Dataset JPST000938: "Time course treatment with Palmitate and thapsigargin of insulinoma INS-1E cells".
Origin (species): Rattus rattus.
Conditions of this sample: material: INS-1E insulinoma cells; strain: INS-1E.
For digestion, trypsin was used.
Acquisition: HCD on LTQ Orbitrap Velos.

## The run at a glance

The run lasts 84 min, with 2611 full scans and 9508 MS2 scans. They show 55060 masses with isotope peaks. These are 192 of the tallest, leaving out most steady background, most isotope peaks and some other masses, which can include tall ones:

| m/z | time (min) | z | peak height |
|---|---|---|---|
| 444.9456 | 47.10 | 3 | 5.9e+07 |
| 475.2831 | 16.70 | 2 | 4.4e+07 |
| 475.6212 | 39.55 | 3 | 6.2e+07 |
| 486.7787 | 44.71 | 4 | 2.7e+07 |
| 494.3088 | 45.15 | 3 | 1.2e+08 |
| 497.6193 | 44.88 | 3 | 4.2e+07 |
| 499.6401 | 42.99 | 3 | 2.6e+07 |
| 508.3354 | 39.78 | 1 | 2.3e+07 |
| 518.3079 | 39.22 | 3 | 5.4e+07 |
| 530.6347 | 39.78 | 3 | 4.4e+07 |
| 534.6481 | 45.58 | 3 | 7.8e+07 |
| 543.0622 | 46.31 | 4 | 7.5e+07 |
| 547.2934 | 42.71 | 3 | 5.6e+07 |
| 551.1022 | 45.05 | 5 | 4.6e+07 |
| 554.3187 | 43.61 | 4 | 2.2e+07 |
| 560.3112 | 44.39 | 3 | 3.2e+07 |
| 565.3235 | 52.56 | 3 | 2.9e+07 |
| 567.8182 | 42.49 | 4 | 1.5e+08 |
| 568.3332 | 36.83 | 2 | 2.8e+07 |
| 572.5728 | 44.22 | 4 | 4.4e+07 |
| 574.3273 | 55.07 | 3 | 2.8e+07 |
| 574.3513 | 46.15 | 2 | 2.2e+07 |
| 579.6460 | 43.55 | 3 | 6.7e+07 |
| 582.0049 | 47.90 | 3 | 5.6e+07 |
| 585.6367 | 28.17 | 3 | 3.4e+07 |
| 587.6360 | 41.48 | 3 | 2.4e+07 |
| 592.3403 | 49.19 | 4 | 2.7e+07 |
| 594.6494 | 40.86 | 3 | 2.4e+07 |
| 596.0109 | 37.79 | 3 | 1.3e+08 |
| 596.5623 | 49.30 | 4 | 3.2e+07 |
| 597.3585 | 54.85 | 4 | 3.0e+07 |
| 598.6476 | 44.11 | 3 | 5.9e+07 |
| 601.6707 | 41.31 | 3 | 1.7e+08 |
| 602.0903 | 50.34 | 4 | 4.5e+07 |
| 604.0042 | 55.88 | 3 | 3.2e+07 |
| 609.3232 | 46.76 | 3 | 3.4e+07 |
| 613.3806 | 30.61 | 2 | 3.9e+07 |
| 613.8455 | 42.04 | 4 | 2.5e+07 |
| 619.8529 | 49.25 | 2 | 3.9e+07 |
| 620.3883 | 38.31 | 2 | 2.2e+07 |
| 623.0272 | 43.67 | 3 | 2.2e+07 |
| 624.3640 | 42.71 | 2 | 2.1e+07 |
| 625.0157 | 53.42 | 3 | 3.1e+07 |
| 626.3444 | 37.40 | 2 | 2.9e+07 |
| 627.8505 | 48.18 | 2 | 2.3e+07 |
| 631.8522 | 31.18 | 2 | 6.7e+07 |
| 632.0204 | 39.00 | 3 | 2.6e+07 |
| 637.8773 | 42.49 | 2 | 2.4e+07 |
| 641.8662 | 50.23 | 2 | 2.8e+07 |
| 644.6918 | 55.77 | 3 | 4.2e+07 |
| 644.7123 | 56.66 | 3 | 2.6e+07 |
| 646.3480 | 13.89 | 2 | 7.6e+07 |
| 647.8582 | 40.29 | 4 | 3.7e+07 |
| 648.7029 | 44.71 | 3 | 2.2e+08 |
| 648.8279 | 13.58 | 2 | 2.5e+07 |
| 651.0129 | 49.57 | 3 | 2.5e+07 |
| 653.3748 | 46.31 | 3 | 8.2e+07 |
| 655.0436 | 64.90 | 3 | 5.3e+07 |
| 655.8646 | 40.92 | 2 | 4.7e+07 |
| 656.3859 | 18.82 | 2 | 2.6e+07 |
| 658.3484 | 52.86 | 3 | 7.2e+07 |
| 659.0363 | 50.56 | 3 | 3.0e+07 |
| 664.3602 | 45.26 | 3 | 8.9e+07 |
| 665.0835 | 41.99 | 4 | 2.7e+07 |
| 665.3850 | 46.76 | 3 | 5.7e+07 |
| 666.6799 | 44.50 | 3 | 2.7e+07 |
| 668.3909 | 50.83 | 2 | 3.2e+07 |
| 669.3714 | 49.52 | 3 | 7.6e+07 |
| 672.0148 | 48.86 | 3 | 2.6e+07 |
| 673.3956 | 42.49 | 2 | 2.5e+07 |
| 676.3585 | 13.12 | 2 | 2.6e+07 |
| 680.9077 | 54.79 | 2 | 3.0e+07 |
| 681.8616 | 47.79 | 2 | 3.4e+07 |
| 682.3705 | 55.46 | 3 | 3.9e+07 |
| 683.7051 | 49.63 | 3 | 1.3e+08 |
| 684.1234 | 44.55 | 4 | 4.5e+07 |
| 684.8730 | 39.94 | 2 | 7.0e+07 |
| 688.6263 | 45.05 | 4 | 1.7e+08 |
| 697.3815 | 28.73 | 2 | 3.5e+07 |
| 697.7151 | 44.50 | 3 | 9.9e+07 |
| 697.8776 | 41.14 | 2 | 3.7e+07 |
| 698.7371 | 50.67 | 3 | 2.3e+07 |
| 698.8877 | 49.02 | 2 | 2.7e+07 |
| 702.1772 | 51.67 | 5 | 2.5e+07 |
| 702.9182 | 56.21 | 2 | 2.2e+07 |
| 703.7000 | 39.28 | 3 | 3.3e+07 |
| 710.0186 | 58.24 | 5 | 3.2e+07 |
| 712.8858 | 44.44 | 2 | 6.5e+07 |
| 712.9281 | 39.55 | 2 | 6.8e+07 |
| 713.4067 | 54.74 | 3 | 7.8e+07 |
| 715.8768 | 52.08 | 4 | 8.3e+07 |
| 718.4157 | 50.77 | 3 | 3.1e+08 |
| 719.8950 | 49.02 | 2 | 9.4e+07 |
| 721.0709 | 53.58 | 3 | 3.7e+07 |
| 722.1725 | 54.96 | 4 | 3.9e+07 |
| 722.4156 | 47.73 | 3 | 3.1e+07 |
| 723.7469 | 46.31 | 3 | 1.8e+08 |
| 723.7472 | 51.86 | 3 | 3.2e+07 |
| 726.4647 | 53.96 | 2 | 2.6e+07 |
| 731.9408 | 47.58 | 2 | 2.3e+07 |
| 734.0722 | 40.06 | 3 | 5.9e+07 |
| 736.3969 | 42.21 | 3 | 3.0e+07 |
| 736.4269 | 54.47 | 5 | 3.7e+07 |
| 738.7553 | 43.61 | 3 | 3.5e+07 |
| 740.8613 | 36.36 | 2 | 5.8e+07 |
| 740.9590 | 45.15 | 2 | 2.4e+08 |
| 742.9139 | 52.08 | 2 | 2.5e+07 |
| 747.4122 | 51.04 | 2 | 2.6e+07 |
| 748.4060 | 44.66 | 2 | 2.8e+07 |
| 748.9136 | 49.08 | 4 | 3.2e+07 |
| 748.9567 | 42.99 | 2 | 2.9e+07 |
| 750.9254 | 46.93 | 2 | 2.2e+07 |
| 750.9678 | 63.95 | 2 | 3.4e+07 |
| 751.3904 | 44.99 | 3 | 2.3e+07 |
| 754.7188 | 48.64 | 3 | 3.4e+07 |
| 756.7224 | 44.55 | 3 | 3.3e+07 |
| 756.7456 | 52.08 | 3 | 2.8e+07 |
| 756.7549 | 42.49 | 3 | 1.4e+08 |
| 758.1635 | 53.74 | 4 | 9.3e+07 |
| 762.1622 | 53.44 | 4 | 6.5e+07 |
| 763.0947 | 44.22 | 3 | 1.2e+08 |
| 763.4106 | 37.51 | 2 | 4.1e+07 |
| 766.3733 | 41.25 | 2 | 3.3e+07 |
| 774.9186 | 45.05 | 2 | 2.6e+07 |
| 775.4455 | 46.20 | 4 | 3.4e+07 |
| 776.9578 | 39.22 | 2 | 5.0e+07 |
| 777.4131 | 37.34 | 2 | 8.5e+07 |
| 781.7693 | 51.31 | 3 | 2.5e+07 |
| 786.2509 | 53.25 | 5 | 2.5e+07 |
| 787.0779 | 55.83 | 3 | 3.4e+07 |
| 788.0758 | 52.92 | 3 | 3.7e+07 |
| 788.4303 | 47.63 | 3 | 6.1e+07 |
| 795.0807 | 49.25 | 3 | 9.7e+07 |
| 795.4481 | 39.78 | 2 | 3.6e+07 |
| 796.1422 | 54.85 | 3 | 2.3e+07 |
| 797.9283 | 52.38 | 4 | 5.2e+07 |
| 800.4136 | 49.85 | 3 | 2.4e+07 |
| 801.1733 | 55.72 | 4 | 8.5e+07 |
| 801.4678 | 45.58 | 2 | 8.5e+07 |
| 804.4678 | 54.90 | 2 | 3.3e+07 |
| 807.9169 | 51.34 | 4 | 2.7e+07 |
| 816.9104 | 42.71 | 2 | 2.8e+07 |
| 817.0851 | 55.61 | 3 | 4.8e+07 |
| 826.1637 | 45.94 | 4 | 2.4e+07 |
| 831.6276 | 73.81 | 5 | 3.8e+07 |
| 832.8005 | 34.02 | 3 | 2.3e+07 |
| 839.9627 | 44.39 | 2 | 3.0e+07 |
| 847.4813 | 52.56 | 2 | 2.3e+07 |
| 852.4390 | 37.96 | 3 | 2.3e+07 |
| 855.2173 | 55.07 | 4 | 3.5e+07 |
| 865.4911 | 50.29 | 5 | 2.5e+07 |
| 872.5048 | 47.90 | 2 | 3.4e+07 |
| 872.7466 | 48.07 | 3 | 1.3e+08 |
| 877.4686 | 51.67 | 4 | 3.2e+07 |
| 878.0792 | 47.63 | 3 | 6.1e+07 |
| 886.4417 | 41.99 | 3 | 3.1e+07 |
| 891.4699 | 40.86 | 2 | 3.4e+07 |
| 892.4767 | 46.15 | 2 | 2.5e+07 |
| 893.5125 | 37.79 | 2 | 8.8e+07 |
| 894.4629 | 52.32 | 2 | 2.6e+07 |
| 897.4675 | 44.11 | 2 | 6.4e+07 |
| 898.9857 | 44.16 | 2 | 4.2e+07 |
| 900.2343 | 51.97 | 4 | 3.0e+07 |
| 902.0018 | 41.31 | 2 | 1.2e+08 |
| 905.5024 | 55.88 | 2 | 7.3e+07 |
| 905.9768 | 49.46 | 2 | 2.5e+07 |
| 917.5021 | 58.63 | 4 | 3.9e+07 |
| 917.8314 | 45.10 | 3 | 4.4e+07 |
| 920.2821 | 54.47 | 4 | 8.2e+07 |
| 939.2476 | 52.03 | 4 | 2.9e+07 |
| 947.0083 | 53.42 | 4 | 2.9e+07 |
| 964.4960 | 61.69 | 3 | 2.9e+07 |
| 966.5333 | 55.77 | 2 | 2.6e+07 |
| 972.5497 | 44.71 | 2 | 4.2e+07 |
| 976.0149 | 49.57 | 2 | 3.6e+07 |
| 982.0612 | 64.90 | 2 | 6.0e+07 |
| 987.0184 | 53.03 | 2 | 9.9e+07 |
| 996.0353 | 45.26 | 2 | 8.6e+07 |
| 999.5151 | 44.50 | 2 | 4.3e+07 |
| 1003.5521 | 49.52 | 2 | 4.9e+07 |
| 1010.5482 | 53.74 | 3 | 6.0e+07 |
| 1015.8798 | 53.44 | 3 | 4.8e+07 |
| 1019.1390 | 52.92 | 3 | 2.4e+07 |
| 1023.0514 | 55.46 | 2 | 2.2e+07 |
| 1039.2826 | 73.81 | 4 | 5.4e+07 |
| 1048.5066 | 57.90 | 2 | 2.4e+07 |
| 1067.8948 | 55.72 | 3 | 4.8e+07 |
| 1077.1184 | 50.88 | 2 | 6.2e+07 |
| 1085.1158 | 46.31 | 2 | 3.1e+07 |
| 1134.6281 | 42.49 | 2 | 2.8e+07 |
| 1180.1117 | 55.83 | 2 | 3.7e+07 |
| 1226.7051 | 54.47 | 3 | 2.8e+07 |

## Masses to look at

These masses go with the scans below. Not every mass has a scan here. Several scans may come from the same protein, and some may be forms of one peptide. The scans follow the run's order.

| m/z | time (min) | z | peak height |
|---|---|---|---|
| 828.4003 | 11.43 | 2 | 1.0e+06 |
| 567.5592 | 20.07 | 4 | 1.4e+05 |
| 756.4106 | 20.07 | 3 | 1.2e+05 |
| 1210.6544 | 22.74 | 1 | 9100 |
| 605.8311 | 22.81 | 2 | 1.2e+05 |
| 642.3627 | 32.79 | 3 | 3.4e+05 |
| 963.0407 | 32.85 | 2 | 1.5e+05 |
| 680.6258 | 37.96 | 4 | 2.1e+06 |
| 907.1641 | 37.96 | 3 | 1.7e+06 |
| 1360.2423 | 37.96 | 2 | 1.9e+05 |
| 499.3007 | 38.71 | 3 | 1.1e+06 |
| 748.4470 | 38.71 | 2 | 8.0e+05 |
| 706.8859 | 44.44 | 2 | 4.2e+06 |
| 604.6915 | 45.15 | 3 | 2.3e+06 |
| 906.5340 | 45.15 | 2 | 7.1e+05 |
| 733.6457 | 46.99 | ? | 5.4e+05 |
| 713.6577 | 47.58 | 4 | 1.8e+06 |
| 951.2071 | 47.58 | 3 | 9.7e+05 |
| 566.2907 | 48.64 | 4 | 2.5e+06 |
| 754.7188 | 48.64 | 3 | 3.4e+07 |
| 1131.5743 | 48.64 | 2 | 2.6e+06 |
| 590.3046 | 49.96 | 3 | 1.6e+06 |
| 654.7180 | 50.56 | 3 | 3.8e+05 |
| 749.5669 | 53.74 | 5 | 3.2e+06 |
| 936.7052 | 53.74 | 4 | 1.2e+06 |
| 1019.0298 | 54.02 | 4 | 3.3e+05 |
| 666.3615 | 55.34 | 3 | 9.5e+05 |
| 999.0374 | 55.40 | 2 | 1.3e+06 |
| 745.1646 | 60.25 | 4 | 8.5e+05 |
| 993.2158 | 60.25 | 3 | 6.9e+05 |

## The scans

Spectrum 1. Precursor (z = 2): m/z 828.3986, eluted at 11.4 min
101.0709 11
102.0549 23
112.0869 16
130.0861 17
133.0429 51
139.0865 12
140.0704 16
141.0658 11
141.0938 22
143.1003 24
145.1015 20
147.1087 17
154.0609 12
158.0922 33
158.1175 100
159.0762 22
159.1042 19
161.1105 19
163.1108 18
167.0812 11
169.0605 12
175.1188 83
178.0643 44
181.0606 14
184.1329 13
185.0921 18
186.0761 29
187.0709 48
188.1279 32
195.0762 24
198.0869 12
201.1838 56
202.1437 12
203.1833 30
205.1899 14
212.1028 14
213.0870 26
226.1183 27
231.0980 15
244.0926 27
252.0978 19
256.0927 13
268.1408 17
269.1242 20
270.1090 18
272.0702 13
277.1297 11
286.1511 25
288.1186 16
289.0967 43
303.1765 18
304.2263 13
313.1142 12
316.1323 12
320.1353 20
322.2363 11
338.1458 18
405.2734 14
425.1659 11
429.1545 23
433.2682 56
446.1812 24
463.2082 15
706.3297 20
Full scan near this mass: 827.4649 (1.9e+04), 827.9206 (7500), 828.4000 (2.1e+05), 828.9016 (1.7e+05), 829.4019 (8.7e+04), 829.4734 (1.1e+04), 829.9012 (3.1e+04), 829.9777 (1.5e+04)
Peak assignments:
175.1188	y1 +R
303.1765	y2 +Q
463.2082	y3 +C[+57.0215]
706.3297	y6 +GSV
433.2682	b1 +[+304.2054]-Q
158.0922	y1-NH3
286.1511	y2-NH3
446.1812	y3-NH3
405.2734	a1
101.0709	Imm-Q
102.0549	Imm-E
112.0869	Imm-R-NH3
133.0429	Imm-C(cam)
Proposed peptide: [+304.2054]-QTETGEGSVC[+57.0215]QR
Confidence: 90%
Alternative assignments: none in contention

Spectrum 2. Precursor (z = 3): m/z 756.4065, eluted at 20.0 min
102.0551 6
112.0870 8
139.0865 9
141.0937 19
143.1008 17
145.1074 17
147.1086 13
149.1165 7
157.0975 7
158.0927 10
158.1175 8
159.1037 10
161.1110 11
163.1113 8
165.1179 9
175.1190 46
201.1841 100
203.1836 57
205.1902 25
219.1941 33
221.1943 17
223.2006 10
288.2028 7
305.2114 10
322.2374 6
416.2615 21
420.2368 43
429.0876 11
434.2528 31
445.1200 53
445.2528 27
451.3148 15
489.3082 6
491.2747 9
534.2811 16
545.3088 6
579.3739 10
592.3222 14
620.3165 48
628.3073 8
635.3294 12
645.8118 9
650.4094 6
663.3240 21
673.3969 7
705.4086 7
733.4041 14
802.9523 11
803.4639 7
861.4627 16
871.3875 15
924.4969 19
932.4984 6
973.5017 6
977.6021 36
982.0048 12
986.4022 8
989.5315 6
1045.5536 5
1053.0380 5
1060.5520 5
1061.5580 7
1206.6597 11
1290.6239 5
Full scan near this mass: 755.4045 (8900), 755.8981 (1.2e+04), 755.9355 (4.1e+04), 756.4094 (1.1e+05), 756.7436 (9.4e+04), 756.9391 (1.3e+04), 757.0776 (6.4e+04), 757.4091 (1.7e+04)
Peak assignments:
175.1190	y1 +R
288.2028	y2 +L
416.2615	y3 +Q
545.3088	y4 +E
977.6021	y5 +K[+304.2054]
489.3082	y5 2+
1206.6597	y7 +ND
802.9523	y10 2+ +LRE
924.4969	y12 2+ +NE
420.2368	b1 +[+304.2054]-D
534.2811	b2 +N
663.3240	b3 +E
932.4984	b5 +LR
1061.5580	b6 +E
1290.6239	b8 +ND
645.8118	b8 2+
158.0927	y1-NH3
982.0048	b11-NH3 2+
635.3294	a3
102.0551	Imm-E
112.0870	Imm-R-NH3
305.2114	intact tag
803.4639	y10 2+ isotope
Proposed peptide: [+304.2054]-DNELRENDK[+304.2054]EQLR
Confidence: 99%
Alternative assignments: none in contention

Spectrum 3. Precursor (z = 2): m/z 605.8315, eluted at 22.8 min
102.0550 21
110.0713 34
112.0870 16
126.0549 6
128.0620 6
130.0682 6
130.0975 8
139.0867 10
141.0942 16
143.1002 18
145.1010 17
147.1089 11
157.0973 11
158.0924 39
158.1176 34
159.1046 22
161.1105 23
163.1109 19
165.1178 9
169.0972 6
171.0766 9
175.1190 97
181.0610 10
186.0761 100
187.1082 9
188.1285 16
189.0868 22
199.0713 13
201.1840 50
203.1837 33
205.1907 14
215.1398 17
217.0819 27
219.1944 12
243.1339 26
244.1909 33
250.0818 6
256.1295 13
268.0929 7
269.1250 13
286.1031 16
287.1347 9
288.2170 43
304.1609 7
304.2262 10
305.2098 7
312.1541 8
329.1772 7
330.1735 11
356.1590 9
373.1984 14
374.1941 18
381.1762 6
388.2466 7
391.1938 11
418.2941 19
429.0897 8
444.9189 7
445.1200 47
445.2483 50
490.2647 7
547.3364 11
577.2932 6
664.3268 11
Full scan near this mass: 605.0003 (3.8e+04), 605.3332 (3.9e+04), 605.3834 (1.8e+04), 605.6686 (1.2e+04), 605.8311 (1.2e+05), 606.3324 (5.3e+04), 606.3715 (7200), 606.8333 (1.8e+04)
Peak assignments:
175.1190	y1 +R
304.1609	y2 +E
391.1938	y3 +S
490.2647	y4 +V
577.2932	y5 +S
664.3268	y6 +S
418.2941	b1 +[+304.2054]-L
547.3364	b2 +E
158.0924	y1-NH3
287.1347	y2-NH3
102.0550	Imm-E
112.0870	Imm-R-NH3
305.2098	intact tag
Proposed peptide: [+304.2054]-LESSVSER
Confidence: 99%
Alternative assignments: none in contention

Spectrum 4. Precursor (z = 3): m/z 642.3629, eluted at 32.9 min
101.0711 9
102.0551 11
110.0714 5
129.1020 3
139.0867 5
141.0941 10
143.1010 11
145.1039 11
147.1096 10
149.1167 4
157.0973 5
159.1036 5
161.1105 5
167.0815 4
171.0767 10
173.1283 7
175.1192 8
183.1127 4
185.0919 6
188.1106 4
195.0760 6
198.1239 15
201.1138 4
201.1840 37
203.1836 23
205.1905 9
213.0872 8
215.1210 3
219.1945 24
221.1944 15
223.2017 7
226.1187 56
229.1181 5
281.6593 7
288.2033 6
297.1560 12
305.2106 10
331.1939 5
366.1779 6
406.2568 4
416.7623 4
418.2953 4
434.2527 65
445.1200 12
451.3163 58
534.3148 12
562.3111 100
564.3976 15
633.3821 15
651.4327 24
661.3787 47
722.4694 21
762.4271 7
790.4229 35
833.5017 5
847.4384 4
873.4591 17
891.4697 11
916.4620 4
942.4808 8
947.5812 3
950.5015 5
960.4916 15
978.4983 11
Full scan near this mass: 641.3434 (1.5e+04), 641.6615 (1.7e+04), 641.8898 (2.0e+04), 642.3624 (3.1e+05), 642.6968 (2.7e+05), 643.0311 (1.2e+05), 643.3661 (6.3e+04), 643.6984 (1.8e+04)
Peak assignments:
451.3163	y1 +K[+304.2054]
564.3976	y2 +L
651.4327	y3 +S
722.4694	y4 +A
947.5812	y6 +PQ
434.2527	b1 +[+304.2054]-E
562.3111	b2 +Q
661.3787	b3 +V
790.4229	b4 +E
891.4697	b5 +T
978.4983	b6 +S
833.5017	y5-NH3
416.7623	y5-H2O 2+
873.4591	b5-H2O
960.4916	b6-H2O
406.2568	a1
534.3148	a2
633.3821	a3
762.4271	a4
950.5015	a6
157.0973	int(SP-CO)
167.0815	int(SP-H2O)
185.0919	int(SP)
198.1239	int(PQ-CO)
226.1187	int(PQ)
229.1181	int(VE)
297.1560	int(PQA)
101.0711	Imm-Q
102.0551	Imm-E
305.2106	intact tag
Proposed peptide: [+304.2054]-EQVETSPQASLK[+304.2054]
Confidence: 99%
Alternative assignments: none in contention

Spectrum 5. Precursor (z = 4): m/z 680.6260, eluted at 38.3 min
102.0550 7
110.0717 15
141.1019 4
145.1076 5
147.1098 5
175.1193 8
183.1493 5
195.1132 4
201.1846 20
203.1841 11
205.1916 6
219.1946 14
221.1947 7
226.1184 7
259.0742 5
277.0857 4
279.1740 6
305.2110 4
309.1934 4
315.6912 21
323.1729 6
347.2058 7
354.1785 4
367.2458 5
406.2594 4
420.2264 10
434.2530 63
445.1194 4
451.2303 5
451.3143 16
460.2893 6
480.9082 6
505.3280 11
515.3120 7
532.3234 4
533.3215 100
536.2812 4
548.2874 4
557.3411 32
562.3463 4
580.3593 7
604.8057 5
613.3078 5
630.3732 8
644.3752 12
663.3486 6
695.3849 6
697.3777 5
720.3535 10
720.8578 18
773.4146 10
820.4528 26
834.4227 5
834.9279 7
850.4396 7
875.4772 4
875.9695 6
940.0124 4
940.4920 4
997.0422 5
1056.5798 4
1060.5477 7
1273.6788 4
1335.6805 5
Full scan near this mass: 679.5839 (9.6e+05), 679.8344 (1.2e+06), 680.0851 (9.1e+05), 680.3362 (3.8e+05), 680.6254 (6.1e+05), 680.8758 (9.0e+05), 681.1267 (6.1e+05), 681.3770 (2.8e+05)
Peak assignments:
451.3143	y1 +K[+304.2054]
580.3593	y2 +E
695.3849	y3 +D
820.4528	y12 2+
997.0422	y15 2+ +PQQ
697.3777	y16 3+ +P
434.2530	b1 +[+304.2054]-E
533.3215	b2 +V
630.3732	b3 +P
562.3463	y2-H2O
875.4772	y13-H2O 2+
875.9695	y13-NH3 2+
515.3120	b2-H2O
940.0124	b15-NH3 2+
406.2594	a1
505.3280	a2
195.1132	int(PP)
226.1184	int(PQ)
323.1729	int(PPQ)
354.1785	int(PQQ)
367.2458	int(PLR)
420.2264	int(PPPQ)
451.2303	int(PPQQ)
548.2874	int(PPPQQ)
102.0550	Imm-E
305.2110	intact tag
Proposed peptide: [+304.2054]-EVPPPQQPLRPPSPAEDEK[+304.2054]
Confidence: 99%
Alternative assignments: none in contention

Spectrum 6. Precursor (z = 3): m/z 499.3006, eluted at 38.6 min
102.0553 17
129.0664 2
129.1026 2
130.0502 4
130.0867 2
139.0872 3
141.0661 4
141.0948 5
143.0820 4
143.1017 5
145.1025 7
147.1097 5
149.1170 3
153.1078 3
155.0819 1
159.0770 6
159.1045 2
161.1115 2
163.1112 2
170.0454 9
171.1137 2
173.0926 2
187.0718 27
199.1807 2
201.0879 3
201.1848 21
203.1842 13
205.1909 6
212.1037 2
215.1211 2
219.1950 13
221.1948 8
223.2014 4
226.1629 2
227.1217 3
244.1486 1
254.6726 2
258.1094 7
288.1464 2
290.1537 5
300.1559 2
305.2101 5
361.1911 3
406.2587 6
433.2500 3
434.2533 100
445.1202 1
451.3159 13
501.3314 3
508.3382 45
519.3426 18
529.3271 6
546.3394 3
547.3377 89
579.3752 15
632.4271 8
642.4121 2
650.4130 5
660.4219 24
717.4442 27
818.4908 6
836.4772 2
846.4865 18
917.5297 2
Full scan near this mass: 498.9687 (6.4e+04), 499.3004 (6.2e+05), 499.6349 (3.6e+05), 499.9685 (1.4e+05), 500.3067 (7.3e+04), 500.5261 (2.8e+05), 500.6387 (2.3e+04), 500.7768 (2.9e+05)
Peak assignments:
451.3159	y1 +K[+304.2054]
226.1629	y1 2+
508.3382	y2 +G
254.6726	y2 2+
579.3752	y3 +A
650.4130	y4 +A
836.4772	y6 +GE
434.2533	b1 +[+304.2054]-E
547.3377	b2 +L
660.4219	b3 +I
717.4442	b4 +G
846.4865	b5 +E
917.5297	b6 +A
529.3271	b2-H2O
642.4121	b3-H2O
406.2587	a1
519.3426	a2
632.4271	a3
818.4908	a5
129.0664	int(AG)
143.0820	int(AA)
159.0770	int(GE-CO)
171.1137	int(IG)
173.0926	int(EA-CO)
187.0718	int(GE)
201.0879	int(EA)
258.1094	int(GEA)
300.1559	int(IGE)
102.0553	Imm-E
305.2101	intact tag
Proposed peptide: [+304.2054]-ELIGEAAGK[+304.2054]
Confidence: 99%
Alternative assignments: none in contention

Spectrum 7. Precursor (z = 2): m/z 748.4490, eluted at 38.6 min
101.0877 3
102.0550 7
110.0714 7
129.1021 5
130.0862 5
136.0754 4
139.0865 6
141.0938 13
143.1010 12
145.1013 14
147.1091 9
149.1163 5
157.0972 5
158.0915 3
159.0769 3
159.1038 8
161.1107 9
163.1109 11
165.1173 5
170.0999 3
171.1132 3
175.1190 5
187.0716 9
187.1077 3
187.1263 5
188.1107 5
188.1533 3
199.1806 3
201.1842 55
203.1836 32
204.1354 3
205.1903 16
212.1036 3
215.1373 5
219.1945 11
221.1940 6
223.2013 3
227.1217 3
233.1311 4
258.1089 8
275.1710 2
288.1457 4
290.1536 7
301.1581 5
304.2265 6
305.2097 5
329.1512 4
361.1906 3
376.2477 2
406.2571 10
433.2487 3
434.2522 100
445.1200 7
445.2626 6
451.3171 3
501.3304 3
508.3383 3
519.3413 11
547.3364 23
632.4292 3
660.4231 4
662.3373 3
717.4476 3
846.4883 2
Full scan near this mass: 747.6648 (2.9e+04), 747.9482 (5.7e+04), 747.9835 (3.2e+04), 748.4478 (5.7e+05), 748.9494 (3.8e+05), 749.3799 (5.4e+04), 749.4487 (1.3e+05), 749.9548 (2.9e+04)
The same neutral mass as scan 6, in a different charge state and at about the same time. Recurring here: scan 6's b1, b2, b3, b4, b5, y1 and y2.
Peak assignments:
451.3171	y1 +K[+304.2054]
508.3383	y2 +G
434.2522	b1 +[+304.2054]-E
547.3364	b2 +L
660.4231	b3 +I
717.4476	b4 +G
846.4883	b5 +E
406.2571	a1
519.3413	a2
632.4292	a3
258.1089	int(GEA)
102.0550	Imm-E
305.2097	intact tag
Proposed peptide: [+304.2054]-ELIGEAAGK[+304.2054]
Confidence: 99%
Alternative assignments: none in contention

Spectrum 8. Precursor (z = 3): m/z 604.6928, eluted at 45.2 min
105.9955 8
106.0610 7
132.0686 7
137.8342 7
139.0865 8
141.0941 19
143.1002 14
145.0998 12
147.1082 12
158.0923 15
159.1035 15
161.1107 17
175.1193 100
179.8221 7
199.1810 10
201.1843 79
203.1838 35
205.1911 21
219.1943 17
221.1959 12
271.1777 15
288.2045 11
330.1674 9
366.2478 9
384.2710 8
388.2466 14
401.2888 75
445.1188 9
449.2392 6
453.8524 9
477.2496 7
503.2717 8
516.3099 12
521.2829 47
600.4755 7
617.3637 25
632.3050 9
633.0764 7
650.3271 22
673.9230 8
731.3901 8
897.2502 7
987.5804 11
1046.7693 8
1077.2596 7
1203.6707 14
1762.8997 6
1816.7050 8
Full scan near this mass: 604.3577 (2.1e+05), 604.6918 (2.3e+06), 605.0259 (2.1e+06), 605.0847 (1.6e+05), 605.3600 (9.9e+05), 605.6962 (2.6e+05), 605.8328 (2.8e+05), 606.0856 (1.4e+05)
Peak assignments:
175.1193	y1 +R
288.2045	y2 +L
401.2888	y3 +L
516.3099	y4 +D
617.3637	y5 +T
521.2829	b2 +[+304.2054]-TD
650.3271	b3 +E
158.0923	y1-NH3
271.1777	y2-NH3
503.2717	b2-H2O
330.1674	int(TDL)
Proposed peptide: [+304.2054]-TDELK[+304.2054]TDLLR
Confidence: 99%
Alternative assignments: none in contention

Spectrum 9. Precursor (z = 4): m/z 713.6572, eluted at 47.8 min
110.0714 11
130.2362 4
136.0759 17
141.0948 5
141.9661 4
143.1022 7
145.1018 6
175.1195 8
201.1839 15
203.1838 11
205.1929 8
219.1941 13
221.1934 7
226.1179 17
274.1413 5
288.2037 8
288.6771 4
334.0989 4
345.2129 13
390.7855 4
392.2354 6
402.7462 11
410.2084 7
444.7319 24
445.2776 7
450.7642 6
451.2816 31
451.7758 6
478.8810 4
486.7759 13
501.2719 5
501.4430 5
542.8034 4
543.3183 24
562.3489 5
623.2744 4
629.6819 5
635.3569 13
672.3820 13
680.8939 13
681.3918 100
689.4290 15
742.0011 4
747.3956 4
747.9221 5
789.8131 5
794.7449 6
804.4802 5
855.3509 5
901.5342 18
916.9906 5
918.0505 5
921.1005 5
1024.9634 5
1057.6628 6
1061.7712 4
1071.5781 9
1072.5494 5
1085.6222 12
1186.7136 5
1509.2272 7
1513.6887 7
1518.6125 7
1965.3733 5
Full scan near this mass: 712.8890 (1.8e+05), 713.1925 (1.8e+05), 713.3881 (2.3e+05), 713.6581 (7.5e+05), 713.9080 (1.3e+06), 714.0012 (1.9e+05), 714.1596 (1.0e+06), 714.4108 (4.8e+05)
Peak assignments:
804.4802	y4
402.7462	y4 2+
451.2816	y5 2+ +P
689.4290	b3 +[+304.2054]-RLD
345.2129	b3 2+
901.5342	b5 +PD
486.7759	b6 2+ +A
1085.6222	b7 +I
543.3183	b7 2+
635.3569	b9 2+ +PS
747.9221	b11 2+ +PQ
562.3489	y2-NH3
672.3820	b3-NH3
410.2084	int(PSPQ)
451.7758	y5 2+ isotope
Proposed peptide: [+304.2054]-RLDPDAIPSPQLTELPPQQK[+304.2054]
Confidence: 90%
Alternative assignments: none in contention

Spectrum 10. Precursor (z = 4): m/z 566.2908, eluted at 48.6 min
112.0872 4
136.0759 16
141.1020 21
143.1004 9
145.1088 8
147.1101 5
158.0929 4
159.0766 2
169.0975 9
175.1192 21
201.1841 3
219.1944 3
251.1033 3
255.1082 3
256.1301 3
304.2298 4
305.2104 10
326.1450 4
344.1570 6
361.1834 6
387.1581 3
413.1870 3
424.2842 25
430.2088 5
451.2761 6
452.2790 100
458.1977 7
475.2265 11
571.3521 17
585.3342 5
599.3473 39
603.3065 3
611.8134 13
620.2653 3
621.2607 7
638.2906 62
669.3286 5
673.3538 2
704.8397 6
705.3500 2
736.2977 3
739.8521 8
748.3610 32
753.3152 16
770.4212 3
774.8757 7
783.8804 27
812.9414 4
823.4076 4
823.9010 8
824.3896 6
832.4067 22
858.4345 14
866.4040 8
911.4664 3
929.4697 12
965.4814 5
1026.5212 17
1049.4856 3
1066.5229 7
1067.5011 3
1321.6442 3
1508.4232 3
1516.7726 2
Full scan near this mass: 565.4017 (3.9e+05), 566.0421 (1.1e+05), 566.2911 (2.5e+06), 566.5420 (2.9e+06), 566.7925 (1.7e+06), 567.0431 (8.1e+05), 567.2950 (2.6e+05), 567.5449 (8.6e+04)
Peak assignments:
175.1192	y1 +R
361.1834	y3 +GE
475.2265	y4 +N
638.2906	y5 +Y
753.3152	y6 +D
866.4040	y7 +I
965.4814	y8 +V
1066.5229	y9 +T
611.8134	y10 2+ +R
669.3286	y11 2+ +D
704.8397	y12 2+ +A
748.3610	y13 2+ +S
783.8804	y14 2+ +A
832.4067	y15 2+ +P
452.2790	b1 +[+304.2054]-F
599.3473	b2 +F
812.9414	b12 2+
158.0929	y1-NH3
344.1570	y3-NH3
458.1977	y4-NH3
621.2607	y5-NH3
736.2977	y6-NH3
1049.4856	y9-NH3
603.3065	y10-NH3 2+
739.8521	y13-NH3 2+
774.8757	y14-H2O 2+
823.4076	y15-H2O 2+
823.9010	y15-NH3 2+
424.2842	a1
571.3521	a2
141.1020	int(PA-CO)
159.0766	int(AS)
169.0975	int(PA)
256.1301	int(PAS)
430.2088	int(SADR)
112.0872	Imm-R-NH3
136.0759	Imm-Y
305.2104	intact tag
705.3500	y12 2+ isotope
824.3896	y15-NH3 2+ isotope
Proposed peptide: [+304.2054]-FFPASADRTVIDYNGER
Confidence: 99%
Alternative assignments: none in contention

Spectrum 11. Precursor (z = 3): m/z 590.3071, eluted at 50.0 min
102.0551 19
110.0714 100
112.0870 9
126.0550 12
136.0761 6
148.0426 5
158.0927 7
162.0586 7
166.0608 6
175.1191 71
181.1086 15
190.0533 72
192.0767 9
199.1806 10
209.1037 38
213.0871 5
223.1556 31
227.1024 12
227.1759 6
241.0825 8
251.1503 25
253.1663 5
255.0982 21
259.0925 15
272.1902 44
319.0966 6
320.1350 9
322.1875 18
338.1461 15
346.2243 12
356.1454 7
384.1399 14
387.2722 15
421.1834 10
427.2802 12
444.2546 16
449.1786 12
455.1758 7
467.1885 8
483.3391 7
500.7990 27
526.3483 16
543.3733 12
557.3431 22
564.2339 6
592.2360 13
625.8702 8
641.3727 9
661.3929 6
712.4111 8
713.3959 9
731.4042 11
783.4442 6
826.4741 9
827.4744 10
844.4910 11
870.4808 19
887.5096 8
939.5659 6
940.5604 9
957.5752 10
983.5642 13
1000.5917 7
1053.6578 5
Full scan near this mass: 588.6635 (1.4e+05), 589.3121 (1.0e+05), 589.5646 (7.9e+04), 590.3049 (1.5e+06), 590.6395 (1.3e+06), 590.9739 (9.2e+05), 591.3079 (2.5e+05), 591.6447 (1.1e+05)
Peak assignments:
175.1191	y1 +R
543.3733	y4 +VLR
272.1902	y4 2+
887.5096	y8
444.2546	y8 2+
1000.5917	y9 +L
500.7990	y9 2+
557.3431	y10 2+ +L
625.8702	y11 2+ +H
661.3929	y12 2+ +A
190.0533	b1 +[+42.0106]-M[+15.9949]
319.0966	b2 +E
158.0927	y1-NH3
427.2802	y3-NH3
526.3483	y4-NH3
641.3727	y5-NH3
712.4111	y6-NH3
783.4442	y7-NH3
870.4808	y8-NH3
983.5642	y9-NH3
255.0982	b2-CH4SO
384.1399	b3-CH4SO
455.1758	b4-CH4SO
592.2360	b5-CH4SO
162.0586	a1
181.1086	int(AH-CO)
199.1806	int(LL-CO)
209.1037	int(AH)
223.1556	int(HL-CO)
227.1759	int(LL)
241.0825	int(EE-H2O)
251.1503	int(HL)
259.0925	int(EE)
320.1350	int(EAH-H2O)
322.1875	int(AHL)
338.1461	int(EAH)
467.1885	int(EEAH)
102.0551	Imm-E
110.0714	Imm-H
112.0870	Imm-R-NH3
Proposed peptide: [+42.0106]-M[+15.9949]EEAHLLSAADVLRR
Confidence: 99%
Alternative assignments: none in contention

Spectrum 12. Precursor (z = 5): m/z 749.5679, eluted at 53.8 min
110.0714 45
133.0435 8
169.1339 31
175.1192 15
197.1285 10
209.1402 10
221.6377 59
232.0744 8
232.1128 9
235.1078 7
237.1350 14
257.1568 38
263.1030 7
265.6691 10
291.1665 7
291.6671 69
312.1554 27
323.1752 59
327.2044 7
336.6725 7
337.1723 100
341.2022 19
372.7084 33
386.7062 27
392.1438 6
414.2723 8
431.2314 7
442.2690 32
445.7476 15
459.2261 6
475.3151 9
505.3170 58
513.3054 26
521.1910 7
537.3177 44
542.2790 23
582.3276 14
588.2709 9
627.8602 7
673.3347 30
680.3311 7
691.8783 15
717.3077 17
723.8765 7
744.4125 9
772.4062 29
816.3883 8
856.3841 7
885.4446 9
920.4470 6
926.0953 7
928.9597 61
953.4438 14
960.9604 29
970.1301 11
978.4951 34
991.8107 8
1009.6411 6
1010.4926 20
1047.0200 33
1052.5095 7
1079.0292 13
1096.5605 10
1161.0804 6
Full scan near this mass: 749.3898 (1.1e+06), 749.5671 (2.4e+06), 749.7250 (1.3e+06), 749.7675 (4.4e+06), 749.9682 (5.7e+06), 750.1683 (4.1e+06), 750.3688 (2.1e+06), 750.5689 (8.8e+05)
Peak assignments:
175.1192	y1 +R
537.3177	y9 2+
723.8765	y12 2+ +EED
960.9604	y17 2+
1010.4926	y18 2+ +V
1079.0292	y19 2+ +H
926.0953	y24 3+
442.2690	b1 +[+304.2054]-H
221.6377	b1 2+
513.3054	b2 +A
257.1568	b2 2+
673.3347	b3 +C[+57.0215]
337.1723	b3 2+
772.4062	b4 +V
386.7062	b4 2+
542.2790	b7 2+ +PVD
680.3311	b9 2+ +FE
505.3170	y9-CH4SO 2+
691.8783	y12-CH4SO 2+
928.9597	y17-CH4SO 2+
978.4951	y18-CH4SO 2+
1047.0200	y19-CH4SO 2+
414.2723	a1
744.4125	a4
169.1339	int(VP-CO)
197.1285	int(VP)
209.1402	int(VH-CO)
232.0744	int(AC[+57.0215])
235.1078	int(DF-CO)
237.1350	int(VH)
263.1030	int(DF)
312.1554	int(PVD)
392.1438	int(DFE)
459.2261	int(PVDF)
521.1910	int(DFEE)
588.2709	int(PVDFE)
717.3077	int(PVDFEE)
110.0714	Imm-H
133.0435	Imm-C(cam)
Proposed peptide: [+304.2054]-HAC[+57.0215]VPVDFEEVHVSSNADEEDIRNAIM[+15.9949]AIR
Confidence: 90%
Alternative assignments: none in contention

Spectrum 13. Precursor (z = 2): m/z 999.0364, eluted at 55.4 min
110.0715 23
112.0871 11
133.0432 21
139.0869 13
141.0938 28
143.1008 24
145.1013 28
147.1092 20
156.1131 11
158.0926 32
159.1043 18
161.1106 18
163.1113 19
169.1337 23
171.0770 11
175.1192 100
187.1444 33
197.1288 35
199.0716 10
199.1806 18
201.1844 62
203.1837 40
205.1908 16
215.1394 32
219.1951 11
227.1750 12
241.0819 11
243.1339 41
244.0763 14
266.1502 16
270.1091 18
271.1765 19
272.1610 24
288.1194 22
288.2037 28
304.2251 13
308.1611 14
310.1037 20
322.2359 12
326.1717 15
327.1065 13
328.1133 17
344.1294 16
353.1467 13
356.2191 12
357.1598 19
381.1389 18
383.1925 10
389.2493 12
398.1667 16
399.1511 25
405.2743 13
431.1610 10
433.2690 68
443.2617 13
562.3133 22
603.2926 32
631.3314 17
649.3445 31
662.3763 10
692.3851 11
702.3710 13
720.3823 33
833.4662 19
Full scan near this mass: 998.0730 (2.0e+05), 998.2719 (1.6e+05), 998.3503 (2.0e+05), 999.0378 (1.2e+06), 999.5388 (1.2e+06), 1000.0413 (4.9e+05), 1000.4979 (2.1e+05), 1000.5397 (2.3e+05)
Peak assignments:
175.1192	y1 +R
288.2037	y2 +I
389.2493	y3 +T
662.3763	y5 +LC[+57.0215]
433.2690	b1 +[+304.2054]-Q
562.3133	b2 +E
649.3445	b3 +S
720.3823	b4 +A
833.4662	b5 +L
158.0926	y1-NH3
271.1765	y2-NH3
631.3314	b3-H2O
702.3710	b4-H2O
405.2743	a1
692.3851	a4
270.1091	int(ESA-H2O)
272.1610	int(SAL)
288.1194	int(ESA)
356.2191	int(LIE)
112.0871	Imm-R-NH3
133.0432	Imm-C(cam)
Proposed peptide: [+304.2054]-QESALIEIM[+15.9949]LC[+57.0215]TIR
Confidence: 99%
Alternative assignments: none in contention

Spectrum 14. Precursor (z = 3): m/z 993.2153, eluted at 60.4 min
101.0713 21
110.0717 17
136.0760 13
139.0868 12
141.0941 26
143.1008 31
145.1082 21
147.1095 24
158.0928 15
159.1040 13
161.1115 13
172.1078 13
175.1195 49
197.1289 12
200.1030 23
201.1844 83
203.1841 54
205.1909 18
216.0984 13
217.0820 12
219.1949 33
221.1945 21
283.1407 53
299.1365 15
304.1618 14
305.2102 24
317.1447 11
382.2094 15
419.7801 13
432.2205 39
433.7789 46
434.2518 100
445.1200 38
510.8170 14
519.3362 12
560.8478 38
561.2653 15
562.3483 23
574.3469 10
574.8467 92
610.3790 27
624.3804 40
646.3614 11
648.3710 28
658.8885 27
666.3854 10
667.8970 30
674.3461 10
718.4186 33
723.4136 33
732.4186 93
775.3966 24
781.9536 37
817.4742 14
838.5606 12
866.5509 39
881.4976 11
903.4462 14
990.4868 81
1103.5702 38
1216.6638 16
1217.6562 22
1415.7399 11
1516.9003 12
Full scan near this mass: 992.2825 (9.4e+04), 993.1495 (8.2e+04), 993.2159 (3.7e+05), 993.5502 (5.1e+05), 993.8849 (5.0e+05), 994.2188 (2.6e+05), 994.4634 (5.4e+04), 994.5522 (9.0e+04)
Peak assignments:
175.1195	y1 +R
304.1618	y2 +E
432.2205	y3 +Q
561.2653	y4 +E
674.3461	y5 +L
775.3966	y6 +T
903.4462	y7 +Q
990.4868	y8 +S
1103.5702	y9 +I
1216.6638	y10 +L
1415.7399	y12 +AQ
434.2518	b1 +[+304.2054]-E
866.5509	b2 +K[+304.2054]
433.7789	b2 2+
510.8170	b4 2+ +PG
574.8467	b5 2+ +Q
624.3804	b6 2+ +V
667.8970	b7 2+ +S
732.4186	b8 2+ +E
781.9536	b9 2+ +V
817.4742	b10 2+ +A
881.4976	b11 2+ +Q
158.0928	y1-NH3
658.8885	b7-H2O 2+
723.4136	b8-H2O 2+
838.5606	a2
172.1078	int(AQ-CO)
200.1030	int(AQ)
216.0984	int(SQ)
217.0820	int(SE)
283.1407	int(PGQ)
299.1365	int(SQT-H2O)
317.1447	int(SQT)
382.2094	int(PGQV)
101.0713	Imm-Q
305.2102	intact tag
1217.6562	y10 isotope
Proposed peptide: [+304.2054]-EK[+304.2054]PGQVSEVAQLISQTLEQER
Confidence: 99%
Alternative assignments: none in contention

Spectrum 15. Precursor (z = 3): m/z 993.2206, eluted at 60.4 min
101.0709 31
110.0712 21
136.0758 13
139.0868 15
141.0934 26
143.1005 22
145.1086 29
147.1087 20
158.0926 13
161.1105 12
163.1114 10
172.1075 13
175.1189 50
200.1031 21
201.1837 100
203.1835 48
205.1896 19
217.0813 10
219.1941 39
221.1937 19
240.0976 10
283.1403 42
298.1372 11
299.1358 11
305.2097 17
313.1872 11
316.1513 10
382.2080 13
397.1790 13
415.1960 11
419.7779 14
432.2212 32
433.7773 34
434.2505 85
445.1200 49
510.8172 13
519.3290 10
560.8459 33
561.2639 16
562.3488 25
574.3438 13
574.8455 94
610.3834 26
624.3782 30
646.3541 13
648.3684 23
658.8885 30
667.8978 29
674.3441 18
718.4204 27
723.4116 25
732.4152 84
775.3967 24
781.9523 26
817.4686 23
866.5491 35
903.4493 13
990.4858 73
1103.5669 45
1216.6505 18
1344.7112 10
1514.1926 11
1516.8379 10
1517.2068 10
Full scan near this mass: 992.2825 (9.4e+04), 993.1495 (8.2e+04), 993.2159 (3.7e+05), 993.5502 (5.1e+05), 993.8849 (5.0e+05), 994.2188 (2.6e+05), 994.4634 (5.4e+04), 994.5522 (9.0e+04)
The same precursor as scan 14 and at about the same time. The peaks in common include that scan's y3, y4, y5, y6, y7, y8, y9 and y10.
Peak assignments:
175.1189	y1 +R
432.2212	y3 +QE
561.2639	y4 +E
674.3441	y5 +L
775.3967	y6 +T
903.4493	y7 +Q
990.4858	y8 +S
1103.5669	y9 +I
1216.6505	y10 +L
1344.7112	y11 +Q
434.2505	b1 +[+304.2054]-E
866.5491	b2 +K[+304.2054]
433.7773	b2 2+
510.8172	b4 2+ +PG
574.8455	b5 2+ +Q
624.3782	b6 2+ +V
667.8978	b7 2+ +S
732.4152	b8 2+ +E
781.9523	b9 2+ +V
817.4686	b10 2+ +A
158.0926	y1-NH3
415.1960	y3-NH3
658.8885	b7-H2O 2+
723.4116	b8-H2O 2+
172.1075	int(AQ-CO)
200.1031	int(AQ)
217.0813	int(SE)
283.1403	int(PGQ)
298.1372	int(VSE-H2O)
313.1872	int(AQL)
316.1513	int(VSE)
382.2080	int(PGQV)
101.0709	Imm-Q
305.2097	intact tag
Proposed peptide: [+304.2054]-EK[+304.2054]PGQVSEVAQLISQTLEQER
Confidence: 99%
Alternative assignments: none in contention

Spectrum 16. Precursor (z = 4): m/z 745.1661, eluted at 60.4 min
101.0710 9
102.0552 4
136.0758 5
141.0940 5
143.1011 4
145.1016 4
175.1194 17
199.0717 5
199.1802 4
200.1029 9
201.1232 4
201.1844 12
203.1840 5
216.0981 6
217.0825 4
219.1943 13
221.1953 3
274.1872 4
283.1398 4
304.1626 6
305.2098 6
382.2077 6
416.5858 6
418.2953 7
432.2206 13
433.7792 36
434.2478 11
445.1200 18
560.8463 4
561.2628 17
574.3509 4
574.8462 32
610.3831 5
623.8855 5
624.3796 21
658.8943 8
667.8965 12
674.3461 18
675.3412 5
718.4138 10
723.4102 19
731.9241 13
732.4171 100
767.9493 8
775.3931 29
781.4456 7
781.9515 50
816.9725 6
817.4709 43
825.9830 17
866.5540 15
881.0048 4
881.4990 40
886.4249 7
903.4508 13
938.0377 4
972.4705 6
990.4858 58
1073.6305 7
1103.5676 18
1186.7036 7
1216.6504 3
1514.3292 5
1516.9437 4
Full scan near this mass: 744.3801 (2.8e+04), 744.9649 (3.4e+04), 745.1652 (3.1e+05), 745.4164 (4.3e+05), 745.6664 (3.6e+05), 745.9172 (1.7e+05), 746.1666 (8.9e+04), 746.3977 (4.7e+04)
Same neutral mass as scan 15, at another charge and at about the same time. The peaks in common include scan 15's y3, y4, y5, y6, y7, y8, y9 and y10.
Peak assignments:
175.1194	y1 +R
304.1626	y2 +E
432.2206	y3 +Q
561.2628	y4 +E
674.3461	y5 +L
775.3931	y6 +T
903.4508	y7 +Q
990.4858	y8 +S
1103.5676	y9 +I
1216.6504	y10 +L
866.5540	b2 +[+304.2054]-EK[+304.2054]
433.7792	b2 2+
574.8462	b5 2+ +PGQ
624.3796	b6 2+ +V
667.8965	b7 2+ +S
732.4171	b8 2+ +E
781.9515	b9 2+ +V
817.4709	b10 2+ +A
881.4990	b11 2+ +Q
938.0377	b12 2+ +L
886.4249	y7-NH3
972.4705	y8-H2O
658.8943	b7-H2O 2+
723.4102	b8-H2O 2+
199.0717	int(SE-H2O)
200.1029	int(AQ)
201.1232	int(IS)
216.0981	int(SQ)
217.0825	int(SE)
283.1398	int(PGQ)
382.2077	int(PGQV)
101.0710	Imm-Q
102.0552	Imm-E
305.2098	intact tag
675.3412	y5 isotope
Proposed peptide: [+304.2054]-EK[+304.2054]PGQVSEVAQLISQTLEQER
Confidence: 99%
Alternative assignments: none in contention

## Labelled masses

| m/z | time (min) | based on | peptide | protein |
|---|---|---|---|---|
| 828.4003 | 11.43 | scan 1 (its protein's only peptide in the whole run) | [+304.2054]-QTETGEGSVC[+57.0215]QR | Madd (rests on one peptide) |
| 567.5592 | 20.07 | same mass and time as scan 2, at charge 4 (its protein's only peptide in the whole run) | [+304.2054]-DNELRENDK[+304.2054]EQLR | Pik3ca (rests on one peptide) |
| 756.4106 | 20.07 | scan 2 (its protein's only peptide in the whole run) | [+304.2054]-DNELRENDK[+304.2054]EQLR | Pik3ca (rests on one peptide) |
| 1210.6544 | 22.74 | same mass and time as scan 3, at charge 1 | [+304.2054]-LESSVSER | Ppp1r9a |
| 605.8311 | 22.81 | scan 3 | [+304.2054]-LESSVSER | Ppp1r9a |
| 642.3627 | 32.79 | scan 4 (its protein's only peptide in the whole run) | [+304.2054]-EQVETSPQASLK[+304.2054] | Nsd3 (rests on one peptide) |
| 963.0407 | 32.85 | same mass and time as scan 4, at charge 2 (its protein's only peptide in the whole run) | [+304.2054]-EQVETSPQASLK[+304.2054] | Nsd3 (rests on one peptide) |
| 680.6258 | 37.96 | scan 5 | [+304.2054]-EVPPPQQPLRPPSPAEDEK[+304.2054] | Prkcsh |
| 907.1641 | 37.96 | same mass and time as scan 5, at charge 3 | [+304.2054]-EVPPPQQPLRPPSPAEDEK[+304.2054] | Prkcsh |
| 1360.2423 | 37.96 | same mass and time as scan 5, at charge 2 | [+304.2054]-EVPPPQQPLRPPSPAEDEK[+304.2054] | Prkcsh |
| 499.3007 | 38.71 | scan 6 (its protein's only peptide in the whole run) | [+304.2054]-ELIGEAAGK[+304.2054] | Asl (rests on one peptide) |
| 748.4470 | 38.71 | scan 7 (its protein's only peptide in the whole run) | [+304.2054]-ELIGEAAGK[+304.2054] | Asl (rests on one peptide) |
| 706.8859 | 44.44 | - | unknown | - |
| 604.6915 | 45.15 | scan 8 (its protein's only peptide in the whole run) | [+304.2054]-TDELK[+304.2054]TDLLR | Stambpl1 (rests on one peptide) |
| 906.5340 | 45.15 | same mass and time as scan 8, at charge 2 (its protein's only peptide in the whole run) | [+304.2054]-TDELK[+304.2054]TDLLR | Stambpl1 (rests on one peptide) |
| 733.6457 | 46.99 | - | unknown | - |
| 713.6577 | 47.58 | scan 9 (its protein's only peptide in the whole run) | [+304.2054]-RLDPDAIPSPQLTELPPQQK[+304.2054] | Sec24c (rests on one peptide) |
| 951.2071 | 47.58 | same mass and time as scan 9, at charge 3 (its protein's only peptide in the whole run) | [+304.2054]-RLDPDAIPSPQLTELPPQQK[+304.2054] | Sec24c (rests on one peptide) |
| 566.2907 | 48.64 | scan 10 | [+304.2054]-FFPASADRTVIDYNGER | P4hb |
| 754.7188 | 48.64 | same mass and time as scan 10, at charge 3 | [+304.2054]-FFPASADRTVIDYNGER | P4hb |
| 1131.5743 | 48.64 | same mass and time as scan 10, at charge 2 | [+304.2054]-FFPASADRTVIDYNGER | P4hb |
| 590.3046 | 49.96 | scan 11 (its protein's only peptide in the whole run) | [+42.0106]-M[+15.9949]EEAHLLSAADVLRR | Atp2a3 (rests on one peptide) |
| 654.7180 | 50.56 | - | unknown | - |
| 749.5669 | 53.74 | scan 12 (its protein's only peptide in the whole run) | [+304.2054]-HAC[+57.0215]VPVDFEEVHVSSNADEEDIRNAIM[+15.9949]AIR | Idh3g (rests on one peptide) |
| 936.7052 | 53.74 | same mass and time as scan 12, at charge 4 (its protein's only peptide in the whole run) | [+304.2054]-HAC[+57.0215]VPVDFEEVHVSSNADEEDIRNAIM[+15.9949]AIR | Idh3g (rests on one peptide) |
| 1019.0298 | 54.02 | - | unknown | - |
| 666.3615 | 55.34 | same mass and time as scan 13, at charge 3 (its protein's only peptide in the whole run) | [+304.2054]-QESALIEIM[+15.9949]LC[+57.0215]TIR | Stag2 (rests on one peptide) |
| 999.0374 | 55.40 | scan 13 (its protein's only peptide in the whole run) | [+304.2054]-QESALIEIM[+15.9949]LC[+57.0215]TIR | Stag2 (rests on one peptide) |
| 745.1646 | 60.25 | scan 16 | [+304.2054]-EK[+304.2054]PGQVSEVAQLISQTLEQER | Ppp1r9a |
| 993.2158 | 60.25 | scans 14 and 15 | [+304.2054]-EK[+304.2054]PGQVSEVAQLISQTLEQER | Ppp1r9a |

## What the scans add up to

- Scans 3, 14, 15 and 16: 2 peptides of Neurabin-1 (Ppp1r9a, O35867, Rattus norvegicus). These scans cover residues 116-123 and 592-612 of its 1095 residues.